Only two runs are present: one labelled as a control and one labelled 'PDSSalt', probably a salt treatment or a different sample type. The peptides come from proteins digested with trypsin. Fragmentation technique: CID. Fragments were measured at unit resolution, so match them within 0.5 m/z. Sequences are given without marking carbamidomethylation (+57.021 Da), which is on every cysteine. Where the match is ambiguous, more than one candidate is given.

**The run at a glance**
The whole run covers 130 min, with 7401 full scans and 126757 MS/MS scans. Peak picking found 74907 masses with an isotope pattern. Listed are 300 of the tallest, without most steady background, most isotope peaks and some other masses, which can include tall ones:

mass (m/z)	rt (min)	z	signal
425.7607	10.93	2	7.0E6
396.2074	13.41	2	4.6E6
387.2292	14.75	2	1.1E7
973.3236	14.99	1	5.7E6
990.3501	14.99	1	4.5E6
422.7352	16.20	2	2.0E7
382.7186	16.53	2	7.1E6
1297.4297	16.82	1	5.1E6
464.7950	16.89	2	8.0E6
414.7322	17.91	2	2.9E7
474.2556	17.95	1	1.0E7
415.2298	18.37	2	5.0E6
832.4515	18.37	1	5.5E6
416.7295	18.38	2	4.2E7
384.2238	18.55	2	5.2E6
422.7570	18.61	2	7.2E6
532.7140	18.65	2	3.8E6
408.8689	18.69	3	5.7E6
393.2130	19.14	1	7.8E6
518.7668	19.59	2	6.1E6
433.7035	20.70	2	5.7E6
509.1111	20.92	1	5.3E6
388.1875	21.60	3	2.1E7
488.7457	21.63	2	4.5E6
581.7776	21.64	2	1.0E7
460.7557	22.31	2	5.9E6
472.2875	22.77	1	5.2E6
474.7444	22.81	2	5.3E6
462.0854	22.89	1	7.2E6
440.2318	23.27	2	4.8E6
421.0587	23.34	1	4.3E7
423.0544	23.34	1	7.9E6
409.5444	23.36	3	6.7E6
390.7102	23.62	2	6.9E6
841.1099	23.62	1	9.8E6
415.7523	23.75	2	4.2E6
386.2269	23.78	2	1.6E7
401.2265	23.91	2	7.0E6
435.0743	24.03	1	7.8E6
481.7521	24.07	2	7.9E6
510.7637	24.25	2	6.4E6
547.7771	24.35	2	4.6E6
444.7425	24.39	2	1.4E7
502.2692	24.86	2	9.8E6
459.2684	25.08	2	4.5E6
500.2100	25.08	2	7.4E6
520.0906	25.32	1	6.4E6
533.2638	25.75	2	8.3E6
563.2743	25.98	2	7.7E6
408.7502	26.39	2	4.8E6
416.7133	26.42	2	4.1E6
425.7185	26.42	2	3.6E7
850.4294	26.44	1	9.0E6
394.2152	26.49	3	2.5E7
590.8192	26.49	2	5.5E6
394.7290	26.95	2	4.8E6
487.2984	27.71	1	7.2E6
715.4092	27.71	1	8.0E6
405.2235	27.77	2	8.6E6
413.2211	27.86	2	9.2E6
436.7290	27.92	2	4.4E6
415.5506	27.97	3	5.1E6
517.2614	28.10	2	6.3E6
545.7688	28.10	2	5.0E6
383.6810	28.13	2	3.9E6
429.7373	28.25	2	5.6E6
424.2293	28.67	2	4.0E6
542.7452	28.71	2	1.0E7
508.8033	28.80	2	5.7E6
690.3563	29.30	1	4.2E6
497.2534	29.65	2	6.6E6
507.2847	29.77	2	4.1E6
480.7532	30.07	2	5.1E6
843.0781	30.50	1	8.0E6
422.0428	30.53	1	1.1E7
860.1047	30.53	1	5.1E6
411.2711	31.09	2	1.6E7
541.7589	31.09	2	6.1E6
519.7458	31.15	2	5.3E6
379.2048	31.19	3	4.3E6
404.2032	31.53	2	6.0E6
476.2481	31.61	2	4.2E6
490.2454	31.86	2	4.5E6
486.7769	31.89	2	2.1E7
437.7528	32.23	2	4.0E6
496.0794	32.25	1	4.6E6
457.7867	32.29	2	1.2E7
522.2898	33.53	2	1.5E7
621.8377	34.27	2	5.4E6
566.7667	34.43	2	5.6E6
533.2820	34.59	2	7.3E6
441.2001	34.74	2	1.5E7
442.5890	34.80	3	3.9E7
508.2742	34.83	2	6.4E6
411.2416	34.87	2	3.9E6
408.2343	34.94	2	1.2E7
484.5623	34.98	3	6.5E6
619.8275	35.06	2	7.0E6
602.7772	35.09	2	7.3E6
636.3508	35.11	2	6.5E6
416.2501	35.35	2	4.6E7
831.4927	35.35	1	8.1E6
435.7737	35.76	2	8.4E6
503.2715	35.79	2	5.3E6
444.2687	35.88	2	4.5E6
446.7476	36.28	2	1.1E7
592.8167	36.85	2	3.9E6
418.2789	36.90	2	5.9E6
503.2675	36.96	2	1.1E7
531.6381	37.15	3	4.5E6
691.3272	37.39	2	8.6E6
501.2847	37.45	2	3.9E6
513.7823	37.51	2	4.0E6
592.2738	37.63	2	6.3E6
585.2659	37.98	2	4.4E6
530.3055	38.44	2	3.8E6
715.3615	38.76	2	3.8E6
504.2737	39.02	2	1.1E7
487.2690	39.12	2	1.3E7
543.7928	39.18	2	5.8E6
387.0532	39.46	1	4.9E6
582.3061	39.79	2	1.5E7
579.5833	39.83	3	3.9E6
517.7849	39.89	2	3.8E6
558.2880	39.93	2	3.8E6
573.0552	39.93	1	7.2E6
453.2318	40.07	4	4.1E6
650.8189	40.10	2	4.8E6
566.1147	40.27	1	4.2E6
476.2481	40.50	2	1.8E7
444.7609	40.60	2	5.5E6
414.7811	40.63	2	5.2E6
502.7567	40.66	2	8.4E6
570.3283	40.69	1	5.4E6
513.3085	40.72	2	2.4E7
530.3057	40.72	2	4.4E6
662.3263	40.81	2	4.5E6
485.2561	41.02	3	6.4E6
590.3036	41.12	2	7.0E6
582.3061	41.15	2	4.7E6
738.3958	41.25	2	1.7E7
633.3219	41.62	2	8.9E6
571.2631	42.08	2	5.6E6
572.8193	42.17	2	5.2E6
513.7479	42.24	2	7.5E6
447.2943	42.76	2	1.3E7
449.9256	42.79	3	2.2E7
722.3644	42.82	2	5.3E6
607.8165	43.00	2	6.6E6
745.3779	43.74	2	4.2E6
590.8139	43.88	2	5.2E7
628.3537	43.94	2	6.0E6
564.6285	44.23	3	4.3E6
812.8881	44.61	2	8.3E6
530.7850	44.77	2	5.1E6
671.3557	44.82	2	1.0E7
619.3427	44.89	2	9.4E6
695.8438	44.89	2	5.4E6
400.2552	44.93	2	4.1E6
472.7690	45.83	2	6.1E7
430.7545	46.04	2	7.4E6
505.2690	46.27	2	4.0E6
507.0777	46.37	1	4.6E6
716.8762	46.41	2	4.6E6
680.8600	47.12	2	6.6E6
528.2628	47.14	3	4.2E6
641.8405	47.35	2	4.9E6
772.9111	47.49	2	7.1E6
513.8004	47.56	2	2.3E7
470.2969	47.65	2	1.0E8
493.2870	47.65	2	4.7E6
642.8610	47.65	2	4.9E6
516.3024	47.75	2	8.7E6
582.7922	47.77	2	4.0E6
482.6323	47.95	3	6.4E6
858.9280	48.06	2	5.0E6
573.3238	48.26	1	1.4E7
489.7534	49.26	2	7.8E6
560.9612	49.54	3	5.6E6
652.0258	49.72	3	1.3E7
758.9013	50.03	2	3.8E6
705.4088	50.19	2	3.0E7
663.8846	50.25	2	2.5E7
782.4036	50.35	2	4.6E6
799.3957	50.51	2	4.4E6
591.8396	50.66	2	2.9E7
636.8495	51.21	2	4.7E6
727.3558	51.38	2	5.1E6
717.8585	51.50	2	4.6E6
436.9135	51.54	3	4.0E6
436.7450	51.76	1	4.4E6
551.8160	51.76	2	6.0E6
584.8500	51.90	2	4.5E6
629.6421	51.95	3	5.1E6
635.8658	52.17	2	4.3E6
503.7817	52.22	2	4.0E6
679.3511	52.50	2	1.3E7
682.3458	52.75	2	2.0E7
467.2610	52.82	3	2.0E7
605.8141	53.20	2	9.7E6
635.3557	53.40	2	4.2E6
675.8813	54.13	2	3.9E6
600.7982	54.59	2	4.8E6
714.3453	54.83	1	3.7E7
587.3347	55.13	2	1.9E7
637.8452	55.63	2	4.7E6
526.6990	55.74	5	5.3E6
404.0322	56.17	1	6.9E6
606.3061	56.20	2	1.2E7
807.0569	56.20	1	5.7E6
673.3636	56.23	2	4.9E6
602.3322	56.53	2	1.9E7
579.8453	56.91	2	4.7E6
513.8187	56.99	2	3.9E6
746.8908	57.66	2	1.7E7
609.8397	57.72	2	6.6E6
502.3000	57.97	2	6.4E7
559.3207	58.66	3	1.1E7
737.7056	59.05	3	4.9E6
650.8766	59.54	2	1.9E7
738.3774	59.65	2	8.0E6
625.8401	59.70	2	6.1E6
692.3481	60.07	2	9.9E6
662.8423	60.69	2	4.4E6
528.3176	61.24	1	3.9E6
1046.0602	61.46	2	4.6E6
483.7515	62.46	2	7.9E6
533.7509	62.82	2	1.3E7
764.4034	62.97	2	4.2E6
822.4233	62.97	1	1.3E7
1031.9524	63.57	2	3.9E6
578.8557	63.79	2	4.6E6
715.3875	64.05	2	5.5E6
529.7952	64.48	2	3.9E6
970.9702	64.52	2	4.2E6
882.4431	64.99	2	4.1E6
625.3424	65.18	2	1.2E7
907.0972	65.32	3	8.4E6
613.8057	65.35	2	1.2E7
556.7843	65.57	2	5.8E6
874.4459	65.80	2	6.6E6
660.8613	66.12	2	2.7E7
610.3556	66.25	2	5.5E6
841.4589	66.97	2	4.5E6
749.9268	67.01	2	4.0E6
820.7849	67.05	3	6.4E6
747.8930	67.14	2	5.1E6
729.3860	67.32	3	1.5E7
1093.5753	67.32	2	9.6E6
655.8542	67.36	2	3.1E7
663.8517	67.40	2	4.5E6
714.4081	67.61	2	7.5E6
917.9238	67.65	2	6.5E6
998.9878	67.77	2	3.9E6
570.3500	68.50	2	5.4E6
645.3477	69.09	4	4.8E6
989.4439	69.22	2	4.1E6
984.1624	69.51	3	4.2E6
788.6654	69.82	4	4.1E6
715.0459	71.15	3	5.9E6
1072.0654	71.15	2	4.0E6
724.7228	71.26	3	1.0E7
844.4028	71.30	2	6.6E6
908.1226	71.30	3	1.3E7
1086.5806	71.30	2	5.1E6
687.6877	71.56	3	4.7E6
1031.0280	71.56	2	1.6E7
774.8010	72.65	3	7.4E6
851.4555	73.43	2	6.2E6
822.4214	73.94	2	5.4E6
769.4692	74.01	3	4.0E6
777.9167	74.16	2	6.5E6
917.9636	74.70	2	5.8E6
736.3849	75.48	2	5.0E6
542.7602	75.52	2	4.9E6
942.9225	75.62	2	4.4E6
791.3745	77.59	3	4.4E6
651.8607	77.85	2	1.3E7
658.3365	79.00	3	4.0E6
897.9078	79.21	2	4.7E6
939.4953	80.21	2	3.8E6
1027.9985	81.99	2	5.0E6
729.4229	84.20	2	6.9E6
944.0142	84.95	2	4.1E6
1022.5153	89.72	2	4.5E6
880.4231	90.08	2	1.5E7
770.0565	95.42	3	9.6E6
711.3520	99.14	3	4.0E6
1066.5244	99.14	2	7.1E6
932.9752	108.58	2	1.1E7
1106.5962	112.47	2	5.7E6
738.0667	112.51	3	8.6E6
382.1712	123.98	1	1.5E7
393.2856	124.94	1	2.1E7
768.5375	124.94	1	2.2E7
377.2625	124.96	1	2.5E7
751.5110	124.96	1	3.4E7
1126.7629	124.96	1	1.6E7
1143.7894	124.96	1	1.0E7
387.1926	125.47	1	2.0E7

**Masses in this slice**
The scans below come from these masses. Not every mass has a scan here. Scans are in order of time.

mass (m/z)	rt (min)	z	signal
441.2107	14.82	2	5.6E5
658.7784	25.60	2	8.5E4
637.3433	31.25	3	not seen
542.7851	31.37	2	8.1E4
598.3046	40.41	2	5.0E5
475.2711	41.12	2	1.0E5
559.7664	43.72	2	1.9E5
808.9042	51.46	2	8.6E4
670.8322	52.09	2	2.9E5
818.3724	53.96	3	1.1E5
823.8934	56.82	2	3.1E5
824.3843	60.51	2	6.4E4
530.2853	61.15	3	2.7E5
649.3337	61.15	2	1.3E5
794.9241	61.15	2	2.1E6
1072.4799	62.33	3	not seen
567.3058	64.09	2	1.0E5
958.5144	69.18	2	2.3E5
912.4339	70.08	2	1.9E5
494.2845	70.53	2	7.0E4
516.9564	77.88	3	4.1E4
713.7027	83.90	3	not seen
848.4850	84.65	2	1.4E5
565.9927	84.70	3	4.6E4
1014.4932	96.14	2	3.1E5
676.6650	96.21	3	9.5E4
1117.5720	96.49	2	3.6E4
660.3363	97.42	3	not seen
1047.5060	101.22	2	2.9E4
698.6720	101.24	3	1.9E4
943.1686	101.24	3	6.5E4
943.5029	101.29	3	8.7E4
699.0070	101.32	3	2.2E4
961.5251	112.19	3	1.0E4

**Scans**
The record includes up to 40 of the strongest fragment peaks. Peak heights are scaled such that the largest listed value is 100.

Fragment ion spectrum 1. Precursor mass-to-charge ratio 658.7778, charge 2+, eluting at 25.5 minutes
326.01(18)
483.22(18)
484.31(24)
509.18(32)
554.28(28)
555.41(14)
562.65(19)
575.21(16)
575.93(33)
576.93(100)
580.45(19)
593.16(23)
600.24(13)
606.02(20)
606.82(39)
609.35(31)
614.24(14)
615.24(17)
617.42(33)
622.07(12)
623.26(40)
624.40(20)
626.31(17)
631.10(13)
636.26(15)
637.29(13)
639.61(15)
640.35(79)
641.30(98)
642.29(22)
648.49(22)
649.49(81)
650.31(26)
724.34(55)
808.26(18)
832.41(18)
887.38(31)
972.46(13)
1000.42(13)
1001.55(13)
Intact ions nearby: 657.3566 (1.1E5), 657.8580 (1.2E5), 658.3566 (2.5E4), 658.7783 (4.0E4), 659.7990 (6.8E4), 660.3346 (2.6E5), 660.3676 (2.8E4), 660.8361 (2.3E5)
Explained peaks: 649.49 = parent-H2O^2+, 724.34 = y8, 509.18 = y5, 887.38 = y9, 593.16 = b6, 580.45 = y6, 808.26 = b9, 575.21 = b6-H2O
Best hit: GGGEEYGSAGYGGR
Match confidence: strong

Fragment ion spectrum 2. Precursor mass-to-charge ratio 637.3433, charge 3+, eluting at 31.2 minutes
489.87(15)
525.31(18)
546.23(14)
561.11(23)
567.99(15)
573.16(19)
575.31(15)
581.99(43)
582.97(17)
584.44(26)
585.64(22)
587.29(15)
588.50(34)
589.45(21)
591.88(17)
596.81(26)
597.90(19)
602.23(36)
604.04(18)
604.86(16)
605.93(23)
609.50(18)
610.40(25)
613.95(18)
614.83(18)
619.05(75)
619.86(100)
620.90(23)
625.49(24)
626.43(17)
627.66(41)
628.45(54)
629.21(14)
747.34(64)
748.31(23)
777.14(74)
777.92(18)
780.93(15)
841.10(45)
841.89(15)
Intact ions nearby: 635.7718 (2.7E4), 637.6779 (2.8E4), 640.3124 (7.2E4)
Explained peaks: 777.14 = y14^2+, 747.34 = y6, 841.10 = y15^2+, 581.99 = b11^2+, 602.23 = y11^2+, 610.40 = b5, 625.49 = b12^2+, 748.31 = y6 isotope, 525.31 = b10^2+, 489.87 = b9^2+
Best hit: VEKPRPEAAAISENEIR via the M+1 peak
Match confidence: very strong

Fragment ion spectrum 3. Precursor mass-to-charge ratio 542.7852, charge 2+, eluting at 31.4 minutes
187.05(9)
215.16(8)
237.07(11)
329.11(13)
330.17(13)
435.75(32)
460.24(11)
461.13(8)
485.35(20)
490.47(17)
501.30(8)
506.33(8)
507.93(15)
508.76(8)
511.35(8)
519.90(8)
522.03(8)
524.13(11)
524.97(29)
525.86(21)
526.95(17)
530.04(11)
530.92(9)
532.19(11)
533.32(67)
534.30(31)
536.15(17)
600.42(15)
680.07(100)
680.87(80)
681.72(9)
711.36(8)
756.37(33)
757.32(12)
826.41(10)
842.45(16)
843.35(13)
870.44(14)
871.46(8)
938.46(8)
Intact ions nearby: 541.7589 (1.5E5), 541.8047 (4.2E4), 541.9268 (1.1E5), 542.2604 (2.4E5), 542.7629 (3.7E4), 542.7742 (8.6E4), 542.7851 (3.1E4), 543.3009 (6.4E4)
Explained peaks: 533.32 = parent-H2O^2+, 756.37 = b7, 485.35 = b4, 842.45 = y8, 600.42 = y6, 329.11 = y3, 757.32 = b7 isotope, 215.16 = a2
Best hit: IEEIEAAGPR
Match confidence: strong

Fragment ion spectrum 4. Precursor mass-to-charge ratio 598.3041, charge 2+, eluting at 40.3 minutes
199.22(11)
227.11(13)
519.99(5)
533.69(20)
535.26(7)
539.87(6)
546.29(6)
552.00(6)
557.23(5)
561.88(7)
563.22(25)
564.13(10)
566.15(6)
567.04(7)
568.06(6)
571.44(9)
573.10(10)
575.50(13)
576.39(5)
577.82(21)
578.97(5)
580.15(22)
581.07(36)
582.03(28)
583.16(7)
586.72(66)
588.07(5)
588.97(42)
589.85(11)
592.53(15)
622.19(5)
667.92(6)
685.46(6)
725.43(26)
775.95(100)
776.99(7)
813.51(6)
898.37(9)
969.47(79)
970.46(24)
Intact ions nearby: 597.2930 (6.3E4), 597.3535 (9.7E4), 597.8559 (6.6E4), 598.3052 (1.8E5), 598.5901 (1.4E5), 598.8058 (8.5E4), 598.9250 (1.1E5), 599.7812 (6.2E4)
Explained peaks: 969.47 = y8, 588.97 = parent-H2O^2+, 970.46 = y8 isotope, 227.11 = b2, 199.22 = a2, 898.37 = y7
Best hit: IIADQDVMYK
Match confidence: strong

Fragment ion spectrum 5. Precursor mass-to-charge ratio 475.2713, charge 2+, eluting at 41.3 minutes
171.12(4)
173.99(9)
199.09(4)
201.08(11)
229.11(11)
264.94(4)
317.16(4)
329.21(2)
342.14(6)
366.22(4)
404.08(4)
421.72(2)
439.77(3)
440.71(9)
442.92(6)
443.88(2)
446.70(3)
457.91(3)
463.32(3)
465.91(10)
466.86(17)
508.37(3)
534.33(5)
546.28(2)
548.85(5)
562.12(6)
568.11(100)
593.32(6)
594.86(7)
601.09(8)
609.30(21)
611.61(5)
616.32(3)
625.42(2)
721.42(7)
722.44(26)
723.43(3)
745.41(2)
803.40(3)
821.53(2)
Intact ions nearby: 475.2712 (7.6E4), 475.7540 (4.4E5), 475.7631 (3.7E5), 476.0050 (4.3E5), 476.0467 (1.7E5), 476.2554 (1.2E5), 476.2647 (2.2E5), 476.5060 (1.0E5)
Explained peaks: 593.32 = y5, 439.77 = y8^2+, 821.53 = y7, 329.21 = a4
Best hit: AGDLYVAIK
Match confidence: strong

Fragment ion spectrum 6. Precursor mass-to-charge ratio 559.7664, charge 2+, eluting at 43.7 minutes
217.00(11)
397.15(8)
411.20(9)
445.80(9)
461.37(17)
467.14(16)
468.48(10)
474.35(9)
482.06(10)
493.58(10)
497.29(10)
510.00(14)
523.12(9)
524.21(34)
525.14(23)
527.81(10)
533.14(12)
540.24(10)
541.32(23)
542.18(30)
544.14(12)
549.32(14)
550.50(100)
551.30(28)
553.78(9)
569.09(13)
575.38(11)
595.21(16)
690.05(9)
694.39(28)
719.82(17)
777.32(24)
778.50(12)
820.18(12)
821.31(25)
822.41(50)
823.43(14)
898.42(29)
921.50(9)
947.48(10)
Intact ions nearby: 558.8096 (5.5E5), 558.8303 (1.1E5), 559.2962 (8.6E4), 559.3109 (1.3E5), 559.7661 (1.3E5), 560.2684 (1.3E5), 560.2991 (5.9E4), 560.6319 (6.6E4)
Explained peaks: 550.50 = parent-H2O^2+, 524.21 = b5, 898.42 = y7, 694.39 = y5, 595.21 = y4, 467.14 = y3, 397.15 = a4
Best hit: GYGFVQYER
Match confidence: very strong

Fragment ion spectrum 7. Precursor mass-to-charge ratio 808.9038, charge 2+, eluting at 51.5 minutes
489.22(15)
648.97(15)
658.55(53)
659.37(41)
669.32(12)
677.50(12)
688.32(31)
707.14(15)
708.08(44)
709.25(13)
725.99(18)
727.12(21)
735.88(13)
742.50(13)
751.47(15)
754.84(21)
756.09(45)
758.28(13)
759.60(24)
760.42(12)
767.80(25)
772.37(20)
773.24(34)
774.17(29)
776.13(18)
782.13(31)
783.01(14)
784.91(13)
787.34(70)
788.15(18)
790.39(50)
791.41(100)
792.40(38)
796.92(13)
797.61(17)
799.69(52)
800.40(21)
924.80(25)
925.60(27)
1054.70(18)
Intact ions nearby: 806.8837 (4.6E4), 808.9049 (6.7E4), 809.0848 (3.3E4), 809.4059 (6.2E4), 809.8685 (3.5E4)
Explained peaks: 799.69 = parent-H2O^2+, 708.08 = y13^2+, 688.32 = y6, 489.22 = y4
Best hit: TTGAGQNWLAQDLNK
Match confidence: strong

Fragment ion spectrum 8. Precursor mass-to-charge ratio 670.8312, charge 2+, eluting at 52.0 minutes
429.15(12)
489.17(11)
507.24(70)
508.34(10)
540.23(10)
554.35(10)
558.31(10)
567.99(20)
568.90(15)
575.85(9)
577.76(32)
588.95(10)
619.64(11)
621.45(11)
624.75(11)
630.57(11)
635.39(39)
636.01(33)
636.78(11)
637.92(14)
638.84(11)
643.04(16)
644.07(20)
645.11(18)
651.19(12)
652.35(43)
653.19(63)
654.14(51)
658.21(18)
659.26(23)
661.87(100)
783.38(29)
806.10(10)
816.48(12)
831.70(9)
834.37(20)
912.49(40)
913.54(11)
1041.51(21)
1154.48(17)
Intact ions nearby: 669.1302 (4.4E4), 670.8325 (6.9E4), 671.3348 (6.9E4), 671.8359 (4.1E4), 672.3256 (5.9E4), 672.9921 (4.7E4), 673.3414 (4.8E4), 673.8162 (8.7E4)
Explained peaks: 661.87 = parent-H2O^2+, 507.24 = y5, 912.49 = y8, 577.76 = y10^2+, 783.38 = y7, 1041.51 = y9, 834.37 = b7, 1154.48 = y10, 429.15 = b4, 816.48 = b7-H2O, 621.45 = y11^2+, 913.54 = y8 isotope, 489.17 = y5-H2O, 508.34 = y5 isotope, 540.23 = b5-H2O, 558.31 = b5
Best hit: VSLEELYN[Deamidated]GTSK
Match confidence: strong

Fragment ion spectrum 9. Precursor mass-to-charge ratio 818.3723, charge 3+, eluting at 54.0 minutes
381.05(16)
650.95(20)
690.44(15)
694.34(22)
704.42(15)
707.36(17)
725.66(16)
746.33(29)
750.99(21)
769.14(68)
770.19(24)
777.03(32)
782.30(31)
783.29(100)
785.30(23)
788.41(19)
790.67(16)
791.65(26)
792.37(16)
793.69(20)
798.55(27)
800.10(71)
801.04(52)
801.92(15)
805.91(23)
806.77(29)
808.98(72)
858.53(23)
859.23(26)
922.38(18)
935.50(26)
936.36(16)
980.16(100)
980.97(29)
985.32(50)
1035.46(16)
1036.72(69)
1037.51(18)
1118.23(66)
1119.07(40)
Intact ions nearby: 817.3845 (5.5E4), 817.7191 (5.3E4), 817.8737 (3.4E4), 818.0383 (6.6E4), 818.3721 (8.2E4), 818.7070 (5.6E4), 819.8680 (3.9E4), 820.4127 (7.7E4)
Explained peaks: 980.16 = y17^2+, 1036.72 = y18^2+, 1118.23 = y19^2+ or b19^2+, 805.91 = y14-H2O^2+, 858.53 = y15^2+, 750.99 = y13^2+, 650.95 = y11^2+, 922.38 = y16^2+, 707.36 = y12^2+, 381.05 = b3, 1035.46 = b18-H2O^2+, 704.42 = y6
Best hit: GCYIDQSQSLNVHMDQPNFAK via the M+1 peak
Match confidence: strong

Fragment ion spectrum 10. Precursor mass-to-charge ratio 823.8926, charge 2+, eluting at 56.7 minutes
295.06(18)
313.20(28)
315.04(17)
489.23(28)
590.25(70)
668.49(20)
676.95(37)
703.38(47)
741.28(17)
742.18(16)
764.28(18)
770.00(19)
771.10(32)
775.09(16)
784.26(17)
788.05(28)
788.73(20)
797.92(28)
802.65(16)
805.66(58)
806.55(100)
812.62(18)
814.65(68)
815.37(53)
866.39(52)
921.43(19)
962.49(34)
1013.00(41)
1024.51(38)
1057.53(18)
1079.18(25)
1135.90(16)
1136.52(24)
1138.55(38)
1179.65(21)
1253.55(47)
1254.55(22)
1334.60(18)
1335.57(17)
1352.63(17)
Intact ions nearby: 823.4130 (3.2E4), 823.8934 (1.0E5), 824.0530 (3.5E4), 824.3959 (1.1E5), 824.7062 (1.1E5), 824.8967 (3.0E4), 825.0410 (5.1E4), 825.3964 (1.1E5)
Explained peaks: 590.25 = y5, 814.65 = parent-H2O^2+, 866.39 = y7, 1253.55 = y11, 703.38 = y6, 1024.51 = y9, 1138.55 = y10, 676.95 = y12^2+, 489.23 = y4, 1254.55 = y11 isotope, 1334.60 = y12-H2O, 1057.53 = b9, 295.06 = b2, 764.28 = b7-NH3, 1352.63 = y12
Best hit: FFVDNGTYLTEQGR
Match confidence: very strong

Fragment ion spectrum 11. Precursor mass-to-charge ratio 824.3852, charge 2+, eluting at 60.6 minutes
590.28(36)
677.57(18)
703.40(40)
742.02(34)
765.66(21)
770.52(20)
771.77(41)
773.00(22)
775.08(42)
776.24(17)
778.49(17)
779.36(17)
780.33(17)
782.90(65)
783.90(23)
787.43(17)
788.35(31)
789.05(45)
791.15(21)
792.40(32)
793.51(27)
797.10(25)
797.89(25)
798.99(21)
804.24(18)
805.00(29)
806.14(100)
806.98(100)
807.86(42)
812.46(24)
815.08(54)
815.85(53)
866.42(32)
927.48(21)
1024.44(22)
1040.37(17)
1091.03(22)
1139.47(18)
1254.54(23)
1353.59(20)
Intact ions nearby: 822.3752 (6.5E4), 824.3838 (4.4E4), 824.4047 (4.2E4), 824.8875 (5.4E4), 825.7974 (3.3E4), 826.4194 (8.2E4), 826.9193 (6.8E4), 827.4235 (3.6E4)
Compared with scan 10, this peptide measures about 0.99 Da heavier. Shared peaks include scan 10's y5, y6, y7 and y9.
Explained peaks: 815.08 = parent-H2O^2+, 703.40 = y6, 590.28 = y5, 866.42 = y7, 1254.54 = y11, 1024.44 = y9, 1353.59 = y12, 677.57 = y12^2+, 1139.47 = y10, 1040.37 = b9-H2O
Best hit: FFVDN[Deamidated]GTYLTEQGR
Match confidence: very strong

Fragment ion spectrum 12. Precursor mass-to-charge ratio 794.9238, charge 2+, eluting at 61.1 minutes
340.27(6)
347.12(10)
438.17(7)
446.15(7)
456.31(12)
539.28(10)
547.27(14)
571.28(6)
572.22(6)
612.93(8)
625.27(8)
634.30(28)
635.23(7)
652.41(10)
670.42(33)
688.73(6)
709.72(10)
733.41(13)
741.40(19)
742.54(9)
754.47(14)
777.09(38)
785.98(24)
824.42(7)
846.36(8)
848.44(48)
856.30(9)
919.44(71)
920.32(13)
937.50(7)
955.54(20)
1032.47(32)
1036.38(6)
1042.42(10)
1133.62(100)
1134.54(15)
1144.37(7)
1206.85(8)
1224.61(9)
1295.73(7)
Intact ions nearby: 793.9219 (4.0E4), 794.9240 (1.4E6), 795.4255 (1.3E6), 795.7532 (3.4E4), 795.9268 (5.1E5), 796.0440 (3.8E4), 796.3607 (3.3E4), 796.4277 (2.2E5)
Explained peaks: 1133.62 = y11, 919.44 = y9, 848.44 = y8, 670.42 = b7, 1032.47 = y10, 634.30 = y6, 785.98 = parent-H2O^2+, 955.54 = b10, 741.40 = b8, 1134.54 = y11 isotope, 547.27 = y5, 733.41 = y7, 920.32 = y9 isotope, 456.31 = b5, 652.41 = b7-H2O or y13^2+, 347.12 = y3, 539.28 = b6-H2O, 1042.42 = b11, 709.72 = y14^2+, 742.54 = b8 isotope, 856.30 = b9, 1224.61 = b13-H2O, 937.50 = b10-H2O, 446.15 = y4, 635.23 = y6 isotope, 1295.73 = b14-H2O, 438.17 = b5-H2O
Best hit: AVDGITLADVSTVAEK
Match confidence: very strong

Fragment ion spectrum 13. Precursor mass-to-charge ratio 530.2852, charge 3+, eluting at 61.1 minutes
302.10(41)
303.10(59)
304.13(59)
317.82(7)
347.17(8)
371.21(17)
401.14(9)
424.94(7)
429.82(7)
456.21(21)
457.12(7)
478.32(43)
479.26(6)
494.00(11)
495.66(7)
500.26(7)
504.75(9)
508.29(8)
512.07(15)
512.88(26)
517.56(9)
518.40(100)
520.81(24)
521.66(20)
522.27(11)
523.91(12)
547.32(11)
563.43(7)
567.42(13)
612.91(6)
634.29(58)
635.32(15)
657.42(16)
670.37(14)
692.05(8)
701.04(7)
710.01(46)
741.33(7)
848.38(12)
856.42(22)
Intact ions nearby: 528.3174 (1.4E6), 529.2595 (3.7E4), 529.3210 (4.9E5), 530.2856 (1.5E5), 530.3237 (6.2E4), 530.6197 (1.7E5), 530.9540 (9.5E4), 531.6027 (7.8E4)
The same neutral mass as scan 12, in a different charge state and at about the same time. Shared peaks include scan 12's b7, b8, b9, y3, y5, y6, y8 and y14^2+.
Explained peaks: 634.29 = y6, 710.01 = y14^2+, 478.32 = b10^2+, 512.88 = b11-H2O^2+, 856.42 = b9, 456.21 = b5, 371.21 = b8^2+, 657.42 = b14^2+, 635.32 = y6 isotope, 670.37 = b7, 567.42 = y11^2+, 848.38 = y8, 547.32 = y5, 522.27 = b11^2+, 347.17 = y3, 457.12 = b5 isotope, 317.82 = y6^2+, 701.04 = y14-H2O^2+, 424.94 = y8^2+, 563.43 = b12-H2O^2+, 741.33 = b8, 612.91 = b13-H2O^2+
Best hit: AVDGITLADVSTVAEK
Match confidence: very strong

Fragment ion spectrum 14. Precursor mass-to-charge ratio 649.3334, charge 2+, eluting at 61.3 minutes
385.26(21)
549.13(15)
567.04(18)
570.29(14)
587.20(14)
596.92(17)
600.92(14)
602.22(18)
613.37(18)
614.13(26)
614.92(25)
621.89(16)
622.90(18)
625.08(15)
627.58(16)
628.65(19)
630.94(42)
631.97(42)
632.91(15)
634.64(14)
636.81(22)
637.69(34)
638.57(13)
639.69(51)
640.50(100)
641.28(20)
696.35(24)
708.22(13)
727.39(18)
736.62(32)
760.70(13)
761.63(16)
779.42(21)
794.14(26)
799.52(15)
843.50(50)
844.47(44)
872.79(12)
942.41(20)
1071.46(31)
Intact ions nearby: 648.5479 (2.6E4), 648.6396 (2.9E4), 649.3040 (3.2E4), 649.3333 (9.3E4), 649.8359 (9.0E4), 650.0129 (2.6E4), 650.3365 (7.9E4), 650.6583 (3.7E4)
Explained peaks: 640.50 = parent-H2O^2+, 843.50 = y6, 1071.46 = y8, 696.35 = y5, 942.41 = y7, 602.22 = b5, 549.13 = y4
Best hit: LIEVFFQNCK
Match confidence: strong

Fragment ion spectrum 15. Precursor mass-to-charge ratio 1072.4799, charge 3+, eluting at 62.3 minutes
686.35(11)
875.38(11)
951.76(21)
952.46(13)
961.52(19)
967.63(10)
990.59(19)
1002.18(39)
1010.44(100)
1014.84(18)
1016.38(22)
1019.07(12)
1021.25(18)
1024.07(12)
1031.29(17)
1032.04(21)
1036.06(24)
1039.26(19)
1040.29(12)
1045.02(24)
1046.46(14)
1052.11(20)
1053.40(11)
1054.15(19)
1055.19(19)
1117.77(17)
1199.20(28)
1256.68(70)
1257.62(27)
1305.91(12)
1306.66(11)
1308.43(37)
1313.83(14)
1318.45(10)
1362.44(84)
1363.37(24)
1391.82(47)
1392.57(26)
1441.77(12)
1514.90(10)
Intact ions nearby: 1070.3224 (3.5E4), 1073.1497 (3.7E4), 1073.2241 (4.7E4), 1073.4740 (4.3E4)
Explained peaks: 1010.44 = y26^3+, 1256.68 = y21^2+, 1391.82 = y24^2+, 1002.18 = y17^2+, 1199.20 = y20^2+, 951.76 = y16^2+, 1117.77 = y19^2+, 1305.91 = y22^2+, 686.35 = b7-NH3, 875.38 = b16-H2O^2+, 1514.90 = y26^2+
Best hit: SVFVGNVDYACTPEEVQQHFNSCGTVNR via the M+1 peak
Match confidence: weak
Next best: SVFVGN[Deamidated]VDYACTPEEVQQHFNSCGTVNR (very weak); SVFVGNVDYACTPEEVQQHFN[Deamidated]SCGTVNR (very weak); SVFVGNVDYACTPEEVQQHFNSCGTVN[Deamidated]R (very weak)

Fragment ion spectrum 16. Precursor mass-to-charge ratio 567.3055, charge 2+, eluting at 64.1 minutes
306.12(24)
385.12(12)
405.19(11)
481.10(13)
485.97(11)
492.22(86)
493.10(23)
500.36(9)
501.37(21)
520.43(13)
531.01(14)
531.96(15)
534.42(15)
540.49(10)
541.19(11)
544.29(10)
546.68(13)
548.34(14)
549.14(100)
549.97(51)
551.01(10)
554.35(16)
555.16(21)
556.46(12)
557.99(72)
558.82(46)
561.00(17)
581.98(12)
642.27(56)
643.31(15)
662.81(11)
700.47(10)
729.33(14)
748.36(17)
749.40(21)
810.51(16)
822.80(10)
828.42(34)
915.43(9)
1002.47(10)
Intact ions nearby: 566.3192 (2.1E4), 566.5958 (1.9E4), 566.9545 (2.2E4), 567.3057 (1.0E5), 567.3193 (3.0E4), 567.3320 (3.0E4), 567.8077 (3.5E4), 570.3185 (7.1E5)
Explained peaks: 492.22 = y5, 557.99 = parent-H2O^2+, 642.27 = b7, 828.42 = b9, 306.12 = y3, 493.10 = y5 isotope, 749.40 = y8, 643.31 = b7 isotope, 729.33 = b8, 385.12 = b4, 405.19 = y4, 1002.47 = b11, 500.36 = b5, 915.43 = b10
Best hit: TALVDAASVSSL
Match confidence: very strong

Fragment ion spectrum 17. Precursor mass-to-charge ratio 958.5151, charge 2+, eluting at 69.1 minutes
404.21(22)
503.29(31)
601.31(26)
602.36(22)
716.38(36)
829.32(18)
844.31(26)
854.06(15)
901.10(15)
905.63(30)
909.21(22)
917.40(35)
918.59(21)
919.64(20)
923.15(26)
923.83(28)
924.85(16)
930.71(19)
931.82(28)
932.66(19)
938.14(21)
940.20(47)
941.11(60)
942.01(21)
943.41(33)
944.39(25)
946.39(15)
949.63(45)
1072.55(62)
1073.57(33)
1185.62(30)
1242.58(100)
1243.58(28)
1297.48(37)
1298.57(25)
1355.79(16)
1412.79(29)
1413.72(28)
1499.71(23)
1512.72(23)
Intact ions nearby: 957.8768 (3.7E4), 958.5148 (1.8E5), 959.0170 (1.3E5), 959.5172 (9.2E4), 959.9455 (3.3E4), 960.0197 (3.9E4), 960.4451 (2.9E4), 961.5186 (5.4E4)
Explained peaks: 1242.58 = y11, 1072.55 = y9, 949.63 = parent-H2O^2+, 716.38 = y6, 943.41 = y8, 1073.57 = y9 isotope, 503.29 = y4, 1185.62 = y10, 1412.79 = y13, 1243.58 = y11 isotope, 1413.72 = b14, 844.31 = b9, 923.15 = y17^2+, 944.39 = y8 isotope, 1499.71 = y14, 1512.72 = b15, 602.36 = y5, 404.21 = y3, 829.32 = y7, 1355.79 = y12
Best hit: APFTSGLGLENINVVTQR
Match confidence: very strong

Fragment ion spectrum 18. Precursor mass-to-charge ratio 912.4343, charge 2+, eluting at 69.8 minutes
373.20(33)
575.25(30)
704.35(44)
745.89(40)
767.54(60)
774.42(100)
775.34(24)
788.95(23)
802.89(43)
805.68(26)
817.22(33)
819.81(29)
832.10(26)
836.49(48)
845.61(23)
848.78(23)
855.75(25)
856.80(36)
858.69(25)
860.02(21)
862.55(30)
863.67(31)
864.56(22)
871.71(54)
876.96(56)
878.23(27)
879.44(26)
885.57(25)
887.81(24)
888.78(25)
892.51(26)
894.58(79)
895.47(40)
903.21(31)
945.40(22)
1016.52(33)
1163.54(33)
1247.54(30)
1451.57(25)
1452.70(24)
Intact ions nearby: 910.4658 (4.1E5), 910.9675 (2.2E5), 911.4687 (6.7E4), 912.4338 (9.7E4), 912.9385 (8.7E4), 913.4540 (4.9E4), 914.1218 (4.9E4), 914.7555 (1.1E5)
Explained peaks: 774.42 = y14^2+, 704.35 = y6, 745.89 = y13^2+, 1016.52 = y9, 373.20 = y3, 817.22 = y7, 1163.54 = y10, 903.21 = parent-H2O^2+, 575.25 = y5, 1451.57 = b13, 855.75 = y15^2+, 1452.70 = b13 isotope, 945.40 = y8
Best hit: LYGPDDFAQLEAMPTR
Match confidence: very strong

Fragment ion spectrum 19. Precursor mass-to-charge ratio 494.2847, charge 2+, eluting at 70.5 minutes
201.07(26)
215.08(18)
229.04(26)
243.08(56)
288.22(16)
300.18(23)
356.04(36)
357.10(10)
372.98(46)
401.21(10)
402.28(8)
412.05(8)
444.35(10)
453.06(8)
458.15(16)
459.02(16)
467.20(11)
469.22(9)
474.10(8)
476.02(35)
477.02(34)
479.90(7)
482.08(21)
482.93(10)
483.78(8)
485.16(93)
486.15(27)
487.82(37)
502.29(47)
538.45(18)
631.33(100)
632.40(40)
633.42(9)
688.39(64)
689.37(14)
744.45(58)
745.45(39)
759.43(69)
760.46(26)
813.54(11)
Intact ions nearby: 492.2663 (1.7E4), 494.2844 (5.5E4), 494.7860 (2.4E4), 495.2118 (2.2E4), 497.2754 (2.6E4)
Explained peaks: nothing assigned
Best hit: none found

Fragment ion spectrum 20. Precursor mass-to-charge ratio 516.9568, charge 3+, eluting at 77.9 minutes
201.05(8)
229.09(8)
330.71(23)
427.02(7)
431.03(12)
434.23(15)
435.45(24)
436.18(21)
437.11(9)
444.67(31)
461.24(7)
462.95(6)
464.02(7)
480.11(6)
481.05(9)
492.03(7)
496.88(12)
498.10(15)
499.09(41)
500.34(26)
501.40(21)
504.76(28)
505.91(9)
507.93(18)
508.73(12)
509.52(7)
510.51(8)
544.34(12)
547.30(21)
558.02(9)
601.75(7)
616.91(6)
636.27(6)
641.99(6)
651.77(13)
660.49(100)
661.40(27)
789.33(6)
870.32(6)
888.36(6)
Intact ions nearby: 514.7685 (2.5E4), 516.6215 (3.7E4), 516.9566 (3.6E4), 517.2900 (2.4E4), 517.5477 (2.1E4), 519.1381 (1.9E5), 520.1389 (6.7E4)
Explained peaks: 660.49 = y6 or y13^2+, 444.67 = b9^2+, 330.71 = y6^2+, 547.30 = y5, 507.93 = y10-H2O^2+, 434.23 = y4, 498.10 = b5-H2O, 431.03 = y8^2+, 558.02 = b11^2+, 229.09 = b2, 201.05 = a2, 616.91 = y12^2+, 888.36 = b9, 870.32 = b9-H2O, 641.99 = b13-H2O^2+, 789.33 = b8
Best hit: DLSSIGDTVIISVTK via the M+1 peak
Match confidence: very strong

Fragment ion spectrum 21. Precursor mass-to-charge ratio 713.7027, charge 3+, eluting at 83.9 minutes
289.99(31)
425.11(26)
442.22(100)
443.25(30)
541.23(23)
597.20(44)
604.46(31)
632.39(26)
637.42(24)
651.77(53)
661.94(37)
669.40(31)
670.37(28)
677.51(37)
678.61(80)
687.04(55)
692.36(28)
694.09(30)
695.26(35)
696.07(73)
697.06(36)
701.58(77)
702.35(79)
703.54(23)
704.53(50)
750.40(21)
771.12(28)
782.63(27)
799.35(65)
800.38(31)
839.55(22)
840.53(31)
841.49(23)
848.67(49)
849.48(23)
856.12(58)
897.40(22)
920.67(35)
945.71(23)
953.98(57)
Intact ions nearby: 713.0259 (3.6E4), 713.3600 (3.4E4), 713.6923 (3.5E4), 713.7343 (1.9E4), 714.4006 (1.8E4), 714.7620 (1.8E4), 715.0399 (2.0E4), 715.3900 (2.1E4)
Explained peaks: 669.40 = y5, 782.63 = y6, 425.11 = y3 or b4-H2O, 897.40 = y7
Best hit: AELESDLELLEDLMLLHR
Match confidence: very weak
Next best: VIDNVPADGVVNYLAGDMFK via the M+2 peak (very weak)
The fragments do not clearly separate these candidates.

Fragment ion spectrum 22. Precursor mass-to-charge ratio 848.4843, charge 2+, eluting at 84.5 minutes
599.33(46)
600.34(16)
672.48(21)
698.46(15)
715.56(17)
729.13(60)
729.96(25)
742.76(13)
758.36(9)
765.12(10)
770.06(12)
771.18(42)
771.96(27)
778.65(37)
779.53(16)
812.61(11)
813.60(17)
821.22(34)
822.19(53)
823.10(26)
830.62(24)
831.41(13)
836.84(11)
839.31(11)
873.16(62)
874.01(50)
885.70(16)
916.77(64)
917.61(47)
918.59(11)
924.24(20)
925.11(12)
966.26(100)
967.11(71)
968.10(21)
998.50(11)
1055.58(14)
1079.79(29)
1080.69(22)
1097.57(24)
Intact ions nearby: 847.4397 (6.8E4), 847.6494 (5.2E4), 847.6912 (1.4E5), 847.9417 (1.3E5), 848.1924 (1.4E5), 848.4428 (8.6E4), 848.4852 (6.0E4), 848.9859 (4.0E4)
Explained peaks: 599.33 = y5, 1097.57 = b11, 600.34 = y5 isotope, 698.46 = y6, 1055.58 = y9, 998.50 = b10
Best hit: SAGLQAIDEIVPTLLR
Match confidence: strong

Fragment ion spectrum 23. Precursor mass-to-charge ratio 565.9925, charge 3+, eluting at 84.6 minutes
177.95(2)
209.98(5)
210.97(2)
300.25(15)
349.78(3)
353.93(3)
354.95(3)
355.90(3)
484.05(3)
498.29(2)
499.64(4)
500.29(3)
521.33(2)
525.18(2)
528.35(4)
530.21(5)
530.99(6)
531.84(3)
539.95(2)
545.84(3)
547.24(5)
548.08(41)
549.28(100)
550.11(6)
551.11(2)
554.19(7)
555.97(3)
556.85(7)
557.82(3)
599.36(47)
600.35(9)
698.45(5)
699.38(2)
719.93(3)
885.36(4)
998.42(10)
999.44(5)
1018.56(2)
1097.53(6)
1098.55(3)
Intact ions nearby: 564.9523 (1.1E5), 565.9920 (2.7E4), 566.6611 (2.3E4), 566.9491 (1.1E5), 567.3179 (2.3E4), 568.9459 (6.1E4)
The same neutral mass as scan 22, in a different charge state and at about the same time. Recurring here: that scan's b10, b11, y5 and y6.
Explained peaks: 549.28 = b11^2+, 599.36 = y5, 300.25 = y5^2+, 998.42 = b10, 600.35 = y5 isotope, 1097.53 = b11, 999.44 = b10 isotope, 698.45 = y6, 885.36 = b9, 499.64 = b10^2+, 349.78 = y6^2+, 1098.55 = b11 isotope, 699.38 = y6 isotope
Best hit: SAGLQAIDEIVPTLLR
Match confidence: strong

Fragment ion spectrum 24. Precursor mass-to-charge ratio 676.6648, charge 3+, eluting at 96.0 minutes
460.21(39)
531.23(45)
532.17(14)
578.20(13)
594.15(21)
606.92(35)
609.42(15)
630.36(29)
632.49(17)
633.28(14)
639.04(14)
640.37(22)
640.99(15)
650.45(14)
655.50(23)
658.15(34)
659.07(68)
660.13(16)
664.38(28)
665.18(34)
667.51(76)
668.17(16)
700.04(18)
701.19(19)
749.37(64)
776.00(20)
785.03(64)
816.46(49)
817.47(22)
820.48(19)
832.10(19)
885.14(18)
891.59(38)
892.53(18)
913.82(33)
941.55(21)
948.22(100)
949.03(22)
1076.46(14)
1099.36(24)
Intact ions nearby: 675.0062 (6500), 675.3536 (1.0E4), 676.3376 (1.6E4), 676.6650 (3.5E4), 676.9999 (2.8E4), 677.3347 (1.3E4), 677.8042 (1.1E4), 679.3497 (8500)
Explained peaks: 785.03 = b14^2+, 749.37 = b13^2+, 816.46 = y8, 531.23 = y5, 460.21 = y4, 606.92 = b10^2+, 913.82 = y16^2+, 630.36 = y6, 664.38 = b11^2+, 1099.36 = b9, 817.47 = y8 isotope, 941.55 = b17^2+, 832.10 = y15^2+, 820.48 = b15^2+, 885.14 = b16^2+, 700.04 = b12^2+, 668.17 = y12^2+, 532.17 = y5 isotope, 1076.46 = y10
Best hit: SDYLNTEEFIDAVAAELK
Match confidence: very strong

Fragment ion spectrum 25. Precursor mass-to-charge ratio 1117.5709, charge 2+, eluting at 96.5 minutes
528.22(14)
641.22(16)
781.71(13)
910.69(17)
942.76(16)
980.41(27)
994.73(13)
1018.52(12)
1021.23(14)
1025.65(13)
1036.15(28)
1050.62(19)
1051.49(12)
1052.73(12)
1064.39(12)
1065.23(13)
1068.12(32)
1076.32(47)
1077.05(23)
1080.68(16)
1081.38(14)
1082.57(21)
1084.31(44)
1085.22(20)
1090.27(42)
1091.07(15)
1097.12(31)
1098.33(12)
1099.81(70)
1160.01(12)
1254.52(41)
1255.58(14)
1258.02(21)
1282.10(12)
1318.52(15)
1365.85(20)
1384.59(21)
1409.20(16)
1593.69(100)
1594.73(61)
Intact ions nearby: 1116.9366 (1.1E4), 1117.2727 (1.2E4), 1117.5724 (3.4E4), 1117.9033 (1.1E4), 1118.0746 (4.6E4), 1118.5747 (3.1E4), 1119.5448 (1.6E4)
Explained peaks: 1593.69 = y12, 1594.73 = y12 isotope, 1254.52 = y9, 980.41 = b9, 641.22 = b6, 1255.58 = y9 isotope, 528.22 = b5
Best hit: ILDADLPLEPYEWYLDLR
Match confidence: weak

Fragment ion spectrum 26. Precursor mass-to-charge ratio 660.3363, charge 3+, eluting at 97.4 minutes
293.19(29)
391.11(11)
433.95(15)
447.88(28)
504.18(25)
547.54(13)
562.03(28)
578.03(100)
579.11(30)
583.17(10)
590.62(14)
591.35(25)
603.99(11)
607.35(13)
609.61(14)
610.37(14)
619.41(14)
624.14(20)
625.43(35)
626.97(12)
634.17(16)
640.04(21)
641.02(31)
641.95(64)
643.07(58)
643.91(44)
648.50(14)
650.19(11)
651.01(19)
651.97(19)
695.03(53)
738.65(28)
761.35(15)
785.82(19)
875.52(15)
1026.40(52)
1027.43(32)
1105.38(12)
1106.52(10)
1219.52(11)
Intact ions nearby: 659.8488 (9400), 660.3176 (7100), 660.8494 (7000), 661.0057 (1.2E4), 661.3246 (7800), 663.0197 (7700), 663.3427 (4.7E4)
Explained peaks: 695.03 = b13^2+, 738.65 = b14^2+, 591.35 = y5, 504.18 = y4, 785.82 = b15-H2O^2+, 761.35 = y7, 609.61 = b11^2+, 1105.38 = b10, 391.11 = y3, 1106.52 = b10 isotope
Best hit: VIDSEEVFDALVASLDTR
Match confidence: strong

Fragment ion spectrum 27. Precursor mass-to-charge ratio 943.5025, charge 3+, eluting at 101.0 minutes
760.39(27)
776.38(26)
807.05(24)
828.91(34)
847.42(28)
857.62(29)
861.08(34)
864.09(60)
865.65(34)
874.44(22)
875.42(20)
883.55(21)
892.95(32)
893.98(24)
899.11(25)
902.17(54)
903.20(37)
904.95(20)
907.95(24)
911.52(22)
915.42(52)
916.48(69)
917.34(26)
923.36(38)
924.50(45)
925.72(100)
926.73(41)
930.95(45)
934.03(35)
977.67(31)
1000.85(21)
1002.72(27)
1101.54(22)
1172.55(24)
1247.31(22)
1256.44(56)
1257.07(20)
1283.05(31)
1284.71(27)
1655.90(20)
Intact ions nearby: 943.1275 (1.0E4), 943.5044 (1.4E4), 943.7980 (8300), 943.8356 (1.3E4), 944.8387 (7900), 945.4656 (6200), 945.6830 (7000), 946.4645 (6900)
Explained peaks: 864.09 = b16^2+, 1256.44 = b23^2+, 828.91 = b15^2+, 977.67 = b18^2+, 857.62 = y16^2+, 1284.71 = b24^2+, 1002.72 = y9, 760.39 = b7, 1172.55 = y11, 874.44 = y8, 1101.54 = y10, 1247.31 = b23-H2O^2+, 1655.90 = b15
Best hit: VTTIESEILQLEDAIAVQSNENLGLK via the M+1 peak
Match confidence: strong

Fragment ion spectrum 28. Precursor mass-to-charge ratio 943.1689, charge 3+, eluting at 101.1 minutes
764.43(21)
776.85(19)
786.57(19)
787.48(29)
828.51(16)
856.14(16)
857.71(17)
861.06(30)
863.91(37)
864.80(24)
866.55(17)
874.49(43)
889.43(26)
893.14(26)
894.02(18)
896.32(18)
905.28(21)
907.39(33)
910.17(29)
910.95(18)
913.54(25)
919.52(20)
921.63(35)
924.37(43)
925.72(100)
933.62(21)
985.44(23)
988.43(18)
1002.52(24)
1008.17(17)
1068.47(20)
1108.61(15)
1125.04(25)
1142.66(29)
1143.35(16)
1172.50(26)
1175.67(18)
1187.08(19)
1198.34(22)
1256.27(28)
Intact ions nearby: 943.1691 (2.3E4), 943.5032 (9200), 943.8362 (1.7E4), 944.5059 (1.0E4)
Explained peaks: 874.49 = y8, 863.91 = b16^2+, 921.63 = y17^2+, 1142.66 = y21^2+ or b21^2+, 787.48 = y7, 1256.27 = b23^2+, 1172.50 = y11, 913.54 = b17^2+, 1002.52 = y9, 857.71 = y16^2+, 828.51 = b15^2+
Best hit: VTTIESEILQLEDAIAVQSNENLGLK
Match confidence: strong

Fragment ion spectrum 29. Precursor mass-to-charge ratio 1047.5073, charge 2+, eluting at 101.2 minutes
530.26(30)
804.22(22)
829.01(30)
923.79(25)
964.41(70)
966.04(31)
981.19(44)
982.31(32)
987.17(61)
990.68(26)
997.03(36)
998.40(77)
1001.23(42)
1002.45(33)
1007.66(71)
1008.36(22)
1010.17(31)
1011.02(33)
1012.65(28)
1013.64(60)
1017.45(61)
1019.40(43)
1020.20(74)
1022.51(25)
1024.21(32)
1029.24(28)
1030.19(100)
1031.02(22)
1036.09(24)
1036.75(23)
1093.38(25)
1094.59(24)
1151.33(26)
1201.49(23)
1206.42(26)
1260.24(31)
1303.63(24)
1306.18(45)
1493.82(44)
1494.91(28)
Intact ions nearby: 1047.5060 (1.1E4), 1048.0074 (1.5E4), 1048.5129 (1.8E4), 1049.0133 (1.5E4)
Explained peaks: 964.41 = y8, 1493.82 = y12, 1001.23 = b9, 1494.91 = y12 isotope, 1206.42 = y10, 1093.38 = y9, 1201.49 = b11
Best hit: LADAMVTWIEAWDMLNSK
Match confidence: strong

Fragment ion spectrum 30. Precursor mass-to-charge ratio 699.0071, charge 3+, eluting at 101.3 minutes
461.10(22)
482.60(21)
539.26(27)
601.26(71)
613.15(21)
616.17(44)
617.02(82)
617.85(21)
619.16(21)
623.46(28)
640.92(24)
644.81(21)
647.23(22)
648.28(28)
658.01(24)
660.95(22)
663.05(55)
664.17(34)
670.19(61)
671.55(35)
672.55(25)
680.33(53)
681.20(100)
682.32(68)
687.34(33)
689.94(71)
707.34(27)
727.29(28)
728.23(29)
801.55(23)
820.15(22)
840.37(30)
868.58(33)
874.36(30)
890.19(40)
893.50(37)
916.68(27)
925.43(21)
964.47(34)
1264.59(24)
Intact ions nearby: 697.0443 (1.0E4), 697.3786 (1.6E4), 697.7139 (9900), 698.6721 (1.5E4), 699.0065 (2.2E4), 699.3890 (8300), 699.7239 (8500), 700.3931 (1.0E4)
Explained peaks: 601.26 = b6 or b11^2+, 893.50 = y7, 964.47 = y8, 874.36 = b15^2+, 707.34 = y6, 461.10 = y4
Best hit: LADAMVTWIEAWDMLNSK via the M+1 peak
Match confidence: moderate

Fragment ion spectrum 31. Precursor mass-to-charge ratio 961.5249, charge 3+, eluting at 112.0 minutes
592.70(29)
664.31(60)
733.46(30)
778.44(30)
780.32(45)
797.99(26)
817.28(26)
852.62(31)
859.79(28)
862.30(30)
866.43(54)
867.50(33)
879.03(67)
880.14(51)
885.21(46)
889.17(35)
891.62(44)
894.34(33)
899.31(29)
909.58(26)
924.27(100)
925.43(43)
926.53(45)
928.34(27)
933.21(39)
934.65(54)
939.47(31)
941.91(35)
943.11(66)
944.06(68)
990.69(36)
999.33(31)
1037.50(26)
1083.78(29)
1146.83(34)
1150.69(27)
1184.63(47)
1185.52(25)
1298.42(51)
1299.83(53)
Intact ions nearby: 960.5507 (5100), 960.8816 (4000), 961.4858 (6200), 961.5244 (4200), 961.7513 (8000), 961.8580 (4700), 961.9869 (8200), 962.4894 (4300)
Explained peaks: 924.27 = y8, 780.32 = y6, 925.43 = y8 isotope, 990.69 = y18^2+, 1150.69 = y10, 1037.50 = y9
Best hit: LTGLEQFNGKLFPSSILLGSKDYQVK
Match confidence: moderate

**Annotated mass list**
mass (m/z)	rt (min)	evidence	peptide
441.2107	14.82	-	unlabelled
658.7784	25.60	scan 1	GGGEEYGSAGYGGR
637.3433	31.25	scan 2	VEKPRPEAAAISENEIR via the M+1 peak
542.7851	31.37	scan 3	IEEIEAAGPR
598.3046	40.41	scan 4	IIADQDVMYK
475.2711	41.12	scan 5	AGDLYVAIK
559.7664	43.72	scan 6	GYGFVQYER
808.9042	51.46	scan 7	TTGAGQNWLAQDLNK
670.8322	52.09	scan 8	VSLEELYN[Deamidated]GTSK
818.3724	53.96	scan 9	GCYIDQSQSLNVHMDQPNFAK via the M+1 peak
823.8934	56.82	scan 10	FFVDNGTYLTEQGR
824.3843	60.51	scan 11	FFVDN[Deamidated]GTYLTEQGR
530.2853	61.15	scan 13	AVDGITLADVSTVAEK
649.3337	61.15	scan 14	LIEVFFQNCK
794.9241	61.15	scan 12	AVDGITLADVSTVAEK
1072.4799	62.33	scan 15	SVFVGNVDYACTPEEVQQHFNSCGTVNR via the M+1 peak (modification uncertain)
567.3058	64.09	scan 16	TALVDAASVSSL
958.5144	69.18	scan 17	APFTSGLGLENINVVTQR
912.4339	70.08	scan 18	LYGPDDFAQLEAMPTR
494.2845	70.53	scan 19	unlabelled
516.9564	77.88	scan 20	DLSSIGDTVIISVTK via the M+1 peak
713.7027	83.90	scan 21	AELESDLELLEDLMLLHR (only a guess)
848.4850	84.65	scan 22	SAGLQAIDEIVPTLLR
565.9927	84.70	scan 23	SAGLQAIDEIVPTLLR
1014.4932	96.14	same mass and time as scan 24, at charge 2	SDYLNTEEFIDAVAAELK
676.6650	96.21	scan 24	SDYLNTEEFIDAVAAELK
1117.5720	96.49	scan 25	ILDADLPLEPYEWYLDLR (uncertain)
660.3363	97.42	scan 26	VIDSEEVFDALVASLDTR
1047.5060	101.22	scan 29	LADAMVTWIEAWDMLNSK
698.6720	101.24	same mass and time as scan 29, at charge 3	LADAMVTWIEAWDMLNSK
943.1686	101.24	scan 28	VTTIESEILQLEDAIAVQSNENLGLK
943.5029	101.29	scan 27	VTTIESEILQLEDAIAVQSNENLGLK via the M+1 peak
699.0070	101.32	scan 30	LADAMVTWIEAWDMLNSK via the M+1 peak (uncertain)
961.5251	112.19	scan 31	LTGLEQFNGKLFPSSILLGSKDYQVK (uncertain)